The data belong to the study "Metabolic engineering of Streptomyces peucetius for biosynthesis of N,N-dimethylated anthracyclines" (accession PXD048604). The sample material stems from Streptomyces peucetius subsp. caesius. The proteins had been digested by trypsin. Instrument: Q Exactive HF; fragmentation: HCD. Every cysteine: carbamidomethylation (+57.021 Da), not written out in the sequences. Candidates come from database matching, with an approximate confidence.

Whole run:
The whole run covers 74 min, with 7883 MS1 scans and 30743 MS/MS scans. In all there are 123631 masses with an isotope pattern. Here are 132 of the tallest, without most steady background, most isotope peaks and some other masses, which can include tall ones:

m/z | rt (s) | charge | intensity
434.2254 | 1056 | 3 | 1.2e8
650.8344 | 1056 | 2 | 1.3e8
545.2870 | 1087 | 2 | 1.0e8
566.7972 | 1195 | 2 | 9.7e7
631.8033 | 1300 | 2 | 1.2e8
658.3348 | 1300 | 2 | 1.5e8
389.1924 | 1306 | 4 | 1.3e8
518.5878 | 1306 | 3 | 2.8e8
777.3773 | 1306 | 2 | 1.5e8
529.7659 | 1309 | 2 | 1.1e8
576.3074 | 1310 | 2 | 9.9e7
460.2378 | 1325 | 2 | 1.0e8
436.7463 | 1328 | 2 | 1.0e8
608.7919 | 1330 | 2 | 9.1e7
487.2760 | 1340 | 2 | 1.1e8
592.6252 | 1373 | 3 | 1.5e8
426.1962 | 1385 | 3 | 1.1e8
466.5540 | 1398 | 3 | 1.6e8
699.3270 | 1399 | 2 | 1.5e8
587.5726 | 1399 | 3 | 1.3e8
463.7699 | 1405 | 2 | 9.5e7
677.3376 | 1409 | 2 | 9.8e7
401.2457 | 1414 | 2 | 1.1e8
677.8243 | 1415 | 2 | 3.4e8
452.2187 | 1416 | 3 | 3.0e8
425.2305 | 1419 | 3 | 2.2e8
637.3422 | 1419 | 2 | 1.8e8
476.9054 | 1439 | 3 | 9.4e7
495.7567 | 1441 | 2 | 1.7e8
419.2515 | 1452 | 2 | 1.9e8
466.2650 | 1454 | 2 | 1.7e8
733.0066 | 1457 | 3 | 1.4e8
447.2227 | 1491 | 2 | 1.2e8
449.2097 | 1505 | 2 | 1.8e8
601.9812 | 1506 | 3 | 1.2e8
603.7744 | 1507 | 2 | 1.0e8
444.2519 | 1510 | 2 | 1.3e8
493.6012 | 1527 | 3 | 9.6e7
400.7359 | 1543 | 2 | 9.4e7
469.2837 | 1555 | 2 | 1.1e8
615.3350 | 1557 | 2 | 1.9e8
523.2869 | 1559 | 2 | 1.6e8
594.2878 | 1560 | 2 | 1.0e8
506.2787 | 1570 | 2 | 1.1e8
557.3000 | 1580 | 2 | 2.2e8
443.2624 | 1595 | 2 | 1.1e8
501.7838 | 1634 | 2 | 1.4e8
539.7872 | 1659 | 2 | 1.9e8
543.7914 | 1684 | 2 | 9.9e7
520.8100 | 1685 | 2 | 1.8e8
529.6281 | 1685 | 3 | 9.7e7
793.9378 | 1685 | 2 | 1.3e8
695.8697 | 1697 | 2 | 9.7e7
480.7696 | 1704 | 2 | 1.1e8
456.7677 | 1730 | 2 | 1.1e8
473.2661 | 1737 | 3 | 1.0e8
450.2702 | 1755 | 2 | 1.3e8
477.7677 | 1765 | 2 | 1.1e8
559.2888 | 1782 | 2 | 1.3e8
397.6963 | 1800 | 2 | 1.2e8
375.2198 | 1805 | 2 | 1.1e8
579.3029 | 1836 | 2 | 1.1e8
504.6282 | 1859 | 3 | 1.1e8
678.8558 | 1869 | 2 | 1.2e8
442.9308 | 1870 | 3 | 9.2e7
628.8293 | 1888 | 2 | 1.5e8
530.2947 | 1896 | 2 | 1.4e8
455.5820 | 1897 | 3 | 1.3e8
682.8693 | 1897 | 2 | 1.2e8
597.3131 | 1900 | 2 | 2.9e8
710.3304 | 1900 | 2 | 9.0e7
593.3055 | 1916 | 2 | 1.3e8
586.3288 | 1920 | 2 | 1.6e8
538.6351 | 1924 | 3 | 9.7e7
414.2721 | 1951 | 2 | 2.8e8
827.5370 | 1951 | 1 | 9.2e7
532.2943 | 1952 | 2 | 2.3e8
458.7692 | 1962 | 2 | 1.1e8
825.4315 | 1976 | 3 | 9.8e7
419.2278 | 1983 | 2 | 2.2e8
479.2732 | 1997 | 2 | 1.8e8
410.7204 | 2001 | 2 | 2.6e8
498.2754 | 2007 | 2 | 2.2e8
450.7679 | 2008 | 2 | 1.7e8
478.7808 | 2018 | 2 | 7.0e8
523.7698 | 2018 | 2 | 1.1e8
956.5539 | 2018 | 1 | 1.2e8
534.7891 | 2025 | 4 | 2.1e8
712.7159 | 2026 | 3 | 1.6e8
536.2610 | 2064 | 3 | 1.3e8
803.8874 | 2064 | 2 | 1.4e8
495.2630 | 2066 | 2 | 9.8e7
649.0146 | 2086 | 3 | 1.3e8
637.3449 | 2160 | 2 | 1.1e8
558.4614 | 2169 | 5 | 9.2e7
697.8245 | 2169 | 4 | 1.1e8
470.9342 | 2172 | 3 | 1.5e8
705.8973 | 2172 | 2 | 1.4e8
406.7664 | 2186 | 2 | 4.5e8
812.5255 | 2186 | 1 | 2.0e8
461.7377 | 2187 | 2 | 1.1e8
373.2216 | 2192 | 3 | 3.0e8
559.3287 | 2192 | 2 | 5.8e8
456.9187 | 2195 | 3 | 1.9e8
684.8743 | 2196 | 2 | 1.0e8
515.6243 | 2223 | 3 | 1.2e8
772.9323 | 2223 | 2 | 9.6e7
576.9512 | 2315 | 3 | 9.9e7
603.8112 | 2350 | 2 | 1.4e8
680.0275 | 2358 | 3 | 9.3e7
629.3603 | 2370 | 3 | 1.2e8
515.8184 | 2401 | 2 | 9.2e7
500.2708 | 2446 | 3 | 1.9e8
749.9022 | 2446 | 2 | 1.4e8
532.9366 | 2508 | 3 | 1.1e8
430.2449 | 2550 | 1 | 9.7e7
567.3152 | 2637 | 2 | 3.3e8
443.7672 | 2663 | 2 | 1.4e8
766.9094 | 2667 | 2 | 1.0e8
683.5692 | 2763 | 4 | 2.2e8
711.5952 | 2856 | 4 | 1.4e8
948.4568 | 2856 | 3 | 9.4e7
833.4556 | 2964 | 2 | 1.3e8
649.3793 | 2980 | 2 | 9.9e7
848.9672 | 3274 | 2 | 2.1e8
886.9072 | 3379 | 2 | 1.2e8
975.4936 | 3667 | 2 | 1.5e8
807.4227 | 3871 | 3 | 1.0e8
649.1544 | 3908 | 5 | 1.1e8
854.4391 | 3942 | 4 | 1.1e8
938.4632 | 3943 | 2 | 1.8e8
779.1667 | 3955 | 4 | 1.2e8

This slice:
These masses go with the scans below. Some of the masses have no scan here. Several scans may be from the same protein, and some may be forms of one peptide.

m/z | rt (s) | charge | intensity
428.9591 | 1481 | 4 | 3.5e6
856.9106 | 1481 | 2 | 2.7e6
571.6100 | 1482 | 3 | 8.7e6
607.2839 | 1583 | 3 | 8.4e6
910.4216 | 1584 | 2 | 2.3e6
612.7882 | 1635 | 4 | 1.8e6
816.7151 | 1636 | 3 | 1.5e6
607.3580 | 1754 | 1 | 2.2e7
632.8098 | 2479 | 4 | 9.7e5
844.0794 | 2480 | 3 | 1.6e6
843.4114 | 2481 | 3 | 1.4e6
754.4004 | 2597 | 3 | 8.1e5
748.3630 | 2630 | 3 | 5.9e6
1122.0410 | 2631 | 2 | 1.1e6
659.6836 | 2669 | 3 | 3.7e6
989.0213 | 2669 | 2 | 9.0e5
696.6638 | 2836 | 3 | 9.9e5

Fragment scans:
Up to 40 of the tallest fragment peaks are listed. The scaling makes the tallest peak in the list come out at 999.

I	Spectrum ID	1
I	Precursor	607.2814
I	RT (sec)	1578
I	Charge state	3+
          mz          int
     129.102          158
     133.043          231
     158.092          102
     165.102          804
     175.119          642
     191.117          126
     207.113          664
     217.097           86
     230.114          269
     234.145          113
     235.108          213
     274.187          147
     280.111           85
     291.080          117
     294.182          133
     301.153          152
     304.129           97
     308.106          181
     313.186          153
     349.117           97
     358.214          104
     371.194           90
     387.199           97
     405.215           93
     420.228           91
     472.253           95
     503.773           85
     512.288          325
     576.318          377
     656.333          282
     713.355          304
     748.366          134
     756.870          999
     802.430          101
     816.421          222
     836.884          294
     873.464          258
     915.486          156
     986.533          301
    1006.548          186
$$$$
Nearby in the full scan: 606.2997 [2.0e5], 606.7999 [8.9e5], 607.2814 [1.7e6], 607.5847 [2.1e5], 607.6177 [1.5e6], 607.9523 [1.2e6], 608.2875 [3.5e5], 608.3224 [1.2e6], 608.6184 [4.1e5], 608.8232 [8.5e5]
Assignments:
* 175.119 = y_1 +R
* 472.253 = y_4 +PAE
* 512.288 = y_10^2
* 576.318 = y_12^2 +GA
* 656.333 = y_13^2 +C
* 713.355 = y_14^2 +N
* 756.870 = y_15^2 +S
* 836.884 = y_16^2 +C
* 308.106 = b_2 +FC
* 158.092 = y_1-17
* 1006.548 = y_10-17
* 503.773 = y_10-17^2
* 280.111 = a_2
* 133.043 = immonium C(cam)
What it could be: {"FCSNCGAPLRGGAPAER": 0.85, "FCSNCGAPLRGGAAPER": 0.15}

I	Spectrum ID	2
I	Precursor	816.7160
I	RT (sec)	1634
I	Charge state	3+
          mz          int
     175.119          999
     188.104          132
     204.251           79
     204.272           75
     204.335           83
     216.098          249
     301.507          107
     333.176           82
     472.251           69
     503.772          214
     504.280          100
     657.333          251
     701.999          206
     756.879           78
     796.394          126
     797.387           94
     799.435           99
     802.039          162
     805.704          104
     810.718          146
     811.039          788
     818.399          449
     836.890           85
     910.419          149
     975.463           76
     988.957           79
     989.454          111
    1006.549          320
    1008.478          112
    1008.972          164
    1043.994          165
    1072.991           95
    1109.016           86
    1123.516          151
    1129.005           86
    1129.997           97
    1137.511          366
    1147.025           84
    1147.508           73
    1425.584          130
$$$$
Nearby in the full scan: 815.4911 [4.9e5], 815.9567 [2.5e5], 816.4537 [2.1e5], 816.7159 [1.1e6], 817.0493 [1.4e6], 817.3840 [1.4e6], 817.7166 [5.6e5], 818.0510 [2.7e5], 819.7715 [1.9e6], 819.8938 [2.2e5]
Compared with scan 1, this peptide measures about 628.30 Da heavier. Recurring here: that scan's y_1, y_4, y_15^2 and y_16^2.
Assignments:
* 175.119 = y_1 +R
* 188.104 = y_3^2 +AE
* 472.251 = y_4 +P
* 657.333 = y_7 +GGA
* 756.879 = y_15^2
* 836.890 = y_16^2 +C
* 910.419 = y_17^2 +F
* 701.999 = y_20^3 +AGR
* 216.098 = b_2 +NT
* 1425.584 = b_13
* 988.957 = b_19^2
* 1072.991 = b_21^2 +PA
* 1137.511 = b_22^2 +E
* 1006.549 = y_10-17
* 503.772 = y_10-17^2
* 1008.478 = y_19-17^2
* 1043.994 = y_20-17^2
* 1129.005 = b_22-17^2
* 810.718 = precursor-18^3
* 811.039 = precursor-17^3
* 989.454 = b_19^2 13C
* 1008.972 = y_19-17^2 13C
What it could be: {"NTEAGRFCSNCGAPLRGGAPAER": 0.90}

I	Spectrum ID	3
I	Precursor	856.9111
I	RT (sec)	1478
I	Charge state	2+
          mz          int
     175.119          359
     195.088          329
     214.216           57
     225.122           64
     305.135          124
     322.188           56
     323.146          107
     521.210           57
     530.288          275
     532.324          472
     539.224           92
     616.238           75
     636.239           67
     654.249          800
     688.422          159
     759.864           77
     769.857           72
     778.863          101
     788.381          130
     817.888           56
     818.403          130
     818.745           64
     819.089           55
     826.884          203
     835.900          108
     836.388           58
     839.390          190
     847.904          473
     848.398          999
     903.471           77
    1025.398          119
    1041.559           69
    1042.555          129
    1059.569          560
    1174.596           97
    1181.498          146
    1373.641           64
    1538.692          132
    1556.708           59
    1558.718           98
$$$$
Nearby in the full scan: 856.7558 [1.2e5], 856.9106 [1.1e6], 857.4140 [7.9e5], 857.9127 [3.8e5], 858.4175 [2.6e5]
Assignments:
* 175.119 = y_1 +R
* 322.188 = y_2 +F
* 532.324 = y_4 +PL
* 688.422 = y_5 +R
* 1059.569 = y_9
* 530.288 = y_9^2
* 1174.596 = y_10 +D
* 759.864 = y_13^2 +QSE
* 788.381 = y_14^2 +G
* 195.088 = b_2 +HG
* 323.146 = b_3 +Q
* 539.224 = b_5 +SE
* 654.249 = b_6 +D
* 1025.398 = b_10
* 1181.498 = b_11 +R
* 1538.692 = b_14 +PLF
* 769.857 = b_14^2
* 1041.559 = y_9-18
* 1042.555 = y_9-17
* 1558.718 = y_14-17
* 305.135 = b_3-18
* 521.210 = b_5-18
* 636.239 = b_6-18
* 847.904 = precursor-18^2
* 848.398 = precursor-17^2
What it could be: {"HGQSEDQGGERPLFR": 0.99}

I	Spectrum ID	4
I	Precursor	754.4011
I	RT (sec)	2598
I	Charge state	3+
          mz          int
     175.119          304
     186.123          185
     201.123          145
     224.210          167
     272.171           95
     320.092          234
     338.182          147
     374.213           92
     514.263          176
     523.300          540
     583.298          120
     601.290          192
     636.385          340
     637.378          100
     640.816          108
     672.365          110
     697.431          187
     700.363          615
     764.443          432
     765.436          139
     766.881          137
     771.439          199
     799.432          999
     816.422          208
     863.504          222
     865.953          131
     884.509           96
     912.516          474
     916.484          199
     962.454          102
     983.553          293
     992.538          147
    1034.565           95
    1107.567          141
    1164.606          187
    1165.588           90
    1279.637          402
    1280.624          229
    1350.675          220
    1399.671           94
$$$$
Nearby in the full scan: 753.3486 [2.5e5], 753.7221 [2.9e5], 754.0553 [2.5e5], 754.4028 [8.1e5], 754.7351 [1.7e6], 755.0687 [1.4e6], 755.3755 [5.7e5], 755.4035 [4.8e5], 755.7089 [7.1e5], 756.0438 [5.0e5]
Assignments:
* 175.119 = y_1 +R
* 338.182 = y_2 +Y
* 523.300 = y_4 +GK
* 636.385 = y_5 +I
* 764.443 = y_6 +Q
* 863.504 = y_7 +V
* 1164.606 = y_10 +GDE
* 514.263 = b_4
* 601.290 = b_5 +S
* 700.363 = b_6 +V
* 799.432 = b_7 +V
* 912.516 = b_8 +L
* 983.553 = b_9 +A
* 374.213 = y_6-17^2
* 865.953 = y_16-17^2
* 672.365 = a_6
* 771.439 = a_7
* 186.123 = GK internal
What it could be: {"ERIDSVVLANGDEVQIGKYR": 0.99}

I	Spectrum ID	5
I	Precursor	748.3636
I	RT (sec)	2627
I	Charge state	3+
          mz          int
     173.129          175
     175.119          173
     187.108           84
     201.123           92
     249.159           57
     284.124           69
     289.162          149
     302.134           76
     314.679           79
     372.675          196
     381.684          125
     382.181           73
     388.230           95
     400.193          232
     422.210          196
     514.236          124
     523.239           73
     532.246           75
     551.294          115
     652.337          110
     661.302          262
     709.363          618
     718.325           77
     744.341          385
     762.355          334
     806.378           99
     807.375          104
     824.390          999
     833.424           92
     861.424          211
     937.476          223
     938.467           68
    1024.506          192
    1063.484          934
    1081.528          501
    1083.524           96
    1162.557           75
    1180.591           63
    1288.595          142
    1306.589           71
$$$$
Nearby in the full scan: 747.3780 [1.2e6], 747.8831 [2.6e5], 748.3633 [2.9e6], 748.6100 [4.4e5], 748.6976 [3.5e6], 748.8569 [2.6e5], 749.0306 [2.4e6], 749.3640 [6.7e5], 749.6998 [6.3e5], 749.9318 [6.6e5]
Assignments:
* 175.119 = y_1 +R
* 289.162 = y_2 +N
* 388.230 = y_3 +V
* 551.294 = y_4 +Y
* 652.337 = y_5 +T
* 709.363 = y_6 +G
* 824.390 = y_7 +N(+0.98)
* 937.476 = y_8 +L
* 1024.506 = y_9 +S
* 1081.528 = y_10 +G
* 1180.591 = y_11 +V
* 400.193 = b_4
* 514.236 = b_6 +GG
* 661.302 = b_7 +F
* 762.355 = b_8 +T
* 381.684 = b_8^2
* 861.424 = b_9 +V
* 1063.484 = b_11 +SD
* 532.246 = b_11^2
* 1162.557 = b_12 +V
* 1306.589 = b_14 +GS
* 806.378 = y_7-18
* 807.375 = y_7-17
* 382.181 = b_4-18
* 744.341 = b_8-18
* 372.675 = b_8-18^2
* 422.210 = b_9-18^2
* 523.239 = b_11-18^2
* 1288.595 = b_14-18
* 833.424 = a_9
* 173.129 = TV-28 internal
* 187.108 = VS internal
* 201.123 = TV internal
* 284.124 = VSD-18 internal
* 302.134 = VSD internal
What it could be: {"RGADGGFTVSDVGSLN(+0.98)GTYVNR": 0.99}

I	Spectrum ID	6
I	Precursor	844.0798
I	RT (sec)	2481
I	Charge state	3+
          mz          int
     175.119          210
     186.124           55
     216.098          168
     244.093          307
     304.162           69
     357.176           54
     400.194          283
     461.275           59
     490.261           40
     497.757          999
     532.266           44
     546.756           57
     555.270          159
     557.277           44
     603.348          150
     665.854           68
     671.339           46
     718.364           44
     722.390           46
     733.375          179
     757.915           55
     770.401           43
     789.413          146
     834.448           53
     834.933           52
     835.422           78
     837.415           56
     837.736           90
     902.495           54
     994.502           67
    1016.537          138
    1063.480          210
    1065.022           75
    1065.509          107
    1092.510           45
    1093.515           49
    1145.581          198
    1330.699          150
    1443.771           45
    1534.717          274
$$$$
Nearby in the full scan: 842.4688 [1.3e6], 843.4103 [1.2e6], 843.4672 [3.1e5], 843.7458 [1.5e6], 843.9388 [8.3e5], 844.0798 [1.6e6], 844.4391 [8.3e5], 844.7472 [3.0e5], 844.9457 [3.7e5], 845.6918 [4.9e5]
Assignments:
* 175.119 = y_1 +R
* 304.162 = y_2 +E
* 994.502 = y_8
* 497.757 = y_8^2
* 555.270 = y_9^2 +N(+0.98)
* 733.375 = y_13^2
* 1065.022 = y_20^2
* 400.194 = b_4
* 1063.480 = b_11
* 1534.717 = b_16
* 557.277 = y_4-17
* 1092.510 = y_9-17
* 546.756 = y_9-17^2
* 837.736 = precursor-17^3
* 244.093 = GAD internal
* 1093.515 = y_9-17 13C
What it could be: {"RGADGGFTVSDVGSLN(+0.98)GTYVNRER at M+2": 0.85, "something unlisted": 0.15}

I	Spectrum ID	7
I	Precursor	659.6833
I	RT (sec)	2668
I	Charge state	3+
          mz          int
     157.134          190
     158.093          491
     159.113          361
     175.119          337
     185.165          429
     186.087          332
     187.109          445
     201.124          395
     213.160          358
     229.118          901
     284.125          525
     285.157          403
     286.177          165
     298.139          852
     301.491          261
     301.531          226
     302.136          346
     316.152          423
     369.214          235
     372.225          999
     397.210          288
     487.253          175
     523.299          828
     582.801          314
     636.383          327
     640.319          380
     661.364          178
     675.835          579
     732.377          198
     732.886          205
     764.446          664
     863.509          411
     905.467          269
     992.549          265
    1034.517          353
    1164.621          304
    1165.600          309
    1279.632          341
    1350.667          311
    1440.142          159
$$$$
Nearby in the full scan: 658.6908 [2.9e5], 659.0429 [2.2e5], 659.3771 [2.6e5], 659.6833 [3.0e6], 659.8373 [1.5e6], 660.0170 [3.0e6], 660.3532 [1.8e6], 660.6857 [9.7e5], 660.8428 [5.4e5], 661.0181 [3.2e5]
Compared with scan 4, the neutral mass is about 284.15 Da lighter. Shared peaks include that scan's y_1, y_4, y_5, y_6 and y_7.
Assignments:
* 175.119 = y_1 +R
* 523.299 = y_4 +GKY
* 636.383 = y_5 +I
* 764.446 = y_6 +Q
* 863.509 = y_7 +V
* 992.549 = y_8 +E
* 582.801 = y_10^2 +GD
* 1279.632 = y_11 +N(+0.98)
* 640.319 = y_11^2
* 1350.667 = y_12 +A
* 675.835 = y_12^2
* 732.377 = y_13^2 +L
* 229.118 = b_2 +ID
* 316.152 = b_3 +S
* 158.093 = y_1-17
* 298.139 = b_3-18
* 397.210 = b_4-18
* 201.124 = a_2
* 159.113 = SV-28 internal
* 185.165 = VL-28 internal
* 187.109 = SV internal
* 213.160 = VL internal
* 284.125 = DSV-18 internal
* 286.177 = SVV internal
* 302.136 = DSV internal
What it could be: {"IDSVVLAN(+0.98)GDEVQIGKYR": 0.98}

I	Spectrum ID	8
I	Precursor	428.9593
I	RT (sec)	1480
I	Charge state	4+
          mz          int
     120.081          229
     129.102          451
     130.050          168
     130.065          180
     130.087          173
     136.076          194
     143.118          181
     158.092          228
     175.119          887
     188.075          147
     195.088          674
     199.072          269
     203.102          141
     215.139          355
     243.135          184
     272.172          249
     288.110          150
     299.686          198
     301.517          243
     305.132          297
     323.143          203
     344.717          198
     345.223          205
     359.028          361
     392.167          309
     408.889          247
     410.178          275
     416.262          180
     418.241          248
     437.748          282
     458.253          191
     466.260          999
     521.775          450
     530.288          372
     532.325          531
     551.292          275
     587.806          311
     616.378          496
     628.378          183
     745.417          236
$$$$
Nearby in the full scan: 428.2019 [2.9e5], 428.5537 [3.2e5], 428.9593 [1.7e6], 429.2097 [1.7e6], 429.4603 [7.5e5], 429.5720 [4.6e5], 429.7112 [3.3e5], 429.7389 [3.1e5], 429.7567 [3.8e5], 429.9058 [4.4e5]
Same neutral mass as scan 3, at another charge and at about the same time. The peaks in common include that scan's b_2, b_3, y_1, y_4 and y_9^2.
Assignments:
* 175.119 = y_1 +R
* 532.325 = y_4 +PLF
* 344.717 = y_5^2 +R
* 437.748 = y_7^2 +GE
* 466.260 = y_8^2 +G
* 530.288 = y_9^2 +Q
* 587.806 = y_10^2 +D
* 195.088 = b_2 +HG
* 323.143 = b_3 +Q
* 410.178 = b_4 +S
* 158.092 = y_1-17
* 418.241 = y_3-17
* 521.775 = y_9-17^2
* 392.167 = b_4-18
* 120.081 = immonium F
What it could be: {"HGQSEDQGGERPLFR": 0.99}

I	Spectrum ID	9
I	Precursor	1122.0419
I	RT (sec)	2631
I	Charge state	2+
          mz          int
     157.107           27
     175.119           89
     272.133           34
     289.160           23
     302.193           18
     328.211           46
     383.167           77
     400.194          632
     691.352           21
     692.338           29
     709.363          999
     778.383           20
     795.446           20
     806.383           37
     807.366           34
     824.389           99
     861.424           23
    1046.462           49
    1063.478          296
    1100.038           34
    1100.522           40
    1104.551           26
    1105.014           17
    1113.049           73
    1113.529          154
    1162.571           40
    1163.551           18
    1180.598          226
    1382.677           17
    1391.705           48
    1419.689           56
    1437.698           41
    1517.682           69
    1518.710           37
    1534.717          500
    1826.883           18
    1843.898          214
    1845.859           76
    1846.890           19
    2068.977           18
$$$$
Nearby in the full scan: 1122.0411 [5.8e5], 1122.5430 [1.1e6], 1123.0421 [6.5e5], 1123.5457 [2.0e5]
The same neutral mass as scan 5, at another charge and at about the same time. Shared peaks include that scan's b_4, b_9, b_11, y_1, y_2, y_6, y_7 and y_11.
Assignments:
* 175.119 = y_1 +R
* 289.160 = y_2 +N
* 709.363 = y_6
* 824.389 = y_7 +N(+0.98)
* 1180.598 = y_11
* 1843.898 = y_18
* 400.194 = b_4
* 861.424 = b_9
* 1063.478 = b_11 +SD
* 1419.689 = b_15
* 1534.717 = b_16 +N(+0.98)
* 2068.977 = b_21
* 157.107 = y_1-18
* 272.133 = y_2-17
* 691.352 = y_6-18
* 692.338 = y_6-17
* 806.383 = y_7-18
* 807.366 = y_7-17
* 1826.883 = y_18-17
* 383.167 = b_4-17
* 1046.462 = b_11-17
* 1517.682 = b_16-17
* 1113.049 = precursor-18^2
* 1113.529 = precursor-17^2
What it could be: {"RGADGGFTVSDVGSLN(+0.98)GTYVNR": 0.90}

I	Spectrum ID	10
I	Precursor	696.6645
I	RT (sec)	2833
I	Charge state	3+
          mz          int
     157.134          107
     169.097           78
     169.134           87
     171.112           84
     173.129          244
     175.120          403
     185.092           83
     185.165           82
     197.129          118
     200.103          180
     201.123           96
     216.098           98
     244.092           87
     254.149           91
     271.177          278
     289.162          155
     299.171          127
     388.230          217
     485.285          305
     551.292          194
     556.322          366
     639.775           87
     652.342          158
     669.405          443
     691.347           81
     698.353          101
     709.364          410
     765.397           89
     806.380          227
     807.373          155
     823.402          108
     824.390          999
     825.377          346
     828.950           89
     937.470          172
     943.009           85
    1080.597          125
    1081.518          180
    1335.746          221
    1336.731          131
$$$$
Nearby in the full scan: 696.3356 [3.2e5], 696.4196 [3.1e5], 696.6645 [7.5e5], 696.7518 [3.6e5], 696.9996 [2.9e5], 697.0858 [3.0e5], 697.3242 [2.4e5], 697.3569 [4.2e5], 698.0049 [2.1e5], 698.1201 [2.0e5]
Assignments:
* 175.120 = y_1 +R
* 289.162 = y_2 +N
* 388.230 = y_3 +V
* 551.292 = y_4 +Y
* 652.342 = y_5 +T
* 709.364 = y_6 +G
* 824.390 = y_7 +N(+0.98)
* 937.470 = y_8 +L
* 1081.518 = y_10 +GS
* 244.092 = b_3 +GAD
* 691.347 = y_6-18
* 806.380 = y_7-18
* 216.098 = a_3
* 173.129 = TV-28 internal
* 201.123 = TV internal
What it could be: {"GADGGFTVSDVGSLN(+0.98)GTYVNR at M+1": 0.90}

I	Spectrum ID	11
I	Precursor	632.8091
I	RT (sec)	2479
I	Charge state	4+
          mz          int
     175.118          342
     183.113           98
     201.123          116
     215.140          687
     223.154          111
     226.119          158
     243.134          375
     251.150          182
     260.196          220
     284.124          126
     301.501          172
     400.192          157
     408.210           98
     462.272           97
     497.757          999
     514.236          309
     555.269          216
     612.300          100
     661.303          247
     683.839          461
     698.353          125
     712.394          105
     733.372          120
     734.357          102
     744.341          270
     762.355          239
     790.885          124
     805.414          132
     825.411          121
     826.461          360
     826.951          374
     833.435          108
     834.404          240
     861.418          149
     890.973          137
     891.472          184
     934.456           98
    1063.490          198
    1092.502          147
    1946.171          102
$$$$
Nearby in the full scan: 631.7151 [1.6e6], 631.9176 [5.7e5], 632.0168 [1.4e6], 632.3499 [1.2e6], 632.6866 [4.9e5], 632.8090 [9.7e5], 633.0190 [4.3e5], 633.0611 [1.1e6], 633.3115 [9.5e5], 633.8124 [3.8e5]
Against scan 9, this peptide measures about 285.14 Da heavier. Shared peaks include that scan's b_4, b_9, b_11 and y_1.
Assignments:
* 175.118 = y_1 +R
* 497.757 = y_8^2
* 555.269 = y_9^2 +N(+0.98)
* 408.210 = y_10^3 +L
* 683.839 = y_12^2 +GS
* 733.372 = y_13^2 +V
* 790.885 = y_14^2 +D
* 834.404 = y_15^2 +S
* 934.456 = y_17^2 +TV
* 400.192 = b_4
* 514.236 = b_6 +GG
* 661.303 = b_7 +F
* 762.355 = b_8 +T
* 861.418 = b_9 +V
* 1063.490 = b_11 +SD
* 1092.502 = y_9-17
* 744.341 = b_8-18
* 734.357 = a_8
* 183.113 = TV-18 internal
* 201.123 = TV internal
What it could be: {"RGADGGFTVSDVGSLN(+0.98)GTYVNRER": 0.98}

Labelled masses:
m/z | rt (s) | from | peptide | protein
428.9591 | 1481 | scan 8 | HGQSEDQGGERPLFR | FHA domain-containing protein (A0ABY6IL14)
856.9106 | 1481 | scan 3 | HGQSEDQGGERPLFR | FHA domain-containing protein (A0ABY6IL14)
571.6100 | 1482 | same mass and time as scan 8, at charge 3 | HGQSEDQGGERPLFR | FHA domain-containing protein (A0ABY6IL14)
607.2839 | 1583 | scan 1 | FCSNCGAPLRGGAPAER | FHA domain-containing protein (A0ABY6IL14)
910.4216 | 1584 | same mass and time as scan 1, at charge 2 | FCSNCGAPLRGGAPAER | FHA domain-containing protein (A0ABY6IL14)
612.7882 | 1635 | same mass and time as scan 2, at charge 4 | NTEAGRFCSNCGAPLRGGAPAER | FHA domain-containing protein (A0ABY6IL14)
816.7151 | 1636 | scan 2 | NTEAGRFCSNCGAPLRGGAPAER | FHA domain-containing protein (A0ABY6IL14)
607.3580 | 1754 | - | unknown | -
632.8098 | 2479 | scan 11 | RGADGGFTVSDVGSLN(+0.98)GTYVNRER | FHA domain-containing protein (A0ABY6IL14)
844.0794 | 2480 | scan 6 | RGADGGFTVSDVGSLN(+0.98)GTYVNRER at M+2 | FHA domain-containing protein (A0ABY6IL14)
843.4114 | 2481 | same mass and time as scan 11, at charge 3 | RGADGGFTVSDVGSLN(+0.98)GTYVNRER | FHA domain-containing protein (A0ABY6IL14)
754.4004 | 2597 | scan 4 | ERIDSVVLANGDEVQIGKYR | FHA domain-containing protein (A0ABY6IL14)
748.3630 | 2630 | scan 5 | RGADGGFTVSDVGSLN(+0.98)GTYVNR | FHA domain-containing protein (A0ABY6IL14)
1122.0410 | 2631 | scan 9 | RGADGGFTVSDVGSLN(+0.98)GTYVNR | FHA domain-containing protein (A0ABY6IL14)
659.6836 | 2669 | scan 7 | IDSVVLAN(+0.98)GDEVQIGKYR | FHA domain-containing protein (A0ABY6IL14)
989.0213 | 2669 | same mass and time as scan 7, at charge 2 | IDSVVLAN(+0.98)GDEVQIGKYR | FHA domain-containing protein (A0ABY6IL14)
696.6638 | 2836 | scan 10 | GADGGFTVSDVGSLN(+0.98)GTYVNR at M+1 | FHA domain-containing protein (A0ABY6IL14)

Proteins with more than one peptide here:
- Scans 1, 2, 3, 4, 5, 6, 7, 8, 9, 10 and 11: 8 peptides of FHA domain-containing protein (OGH68_05580, A0ABY6IL14). These scans cover residues 59-73, 146-168 and 260-301 of its 311 residues.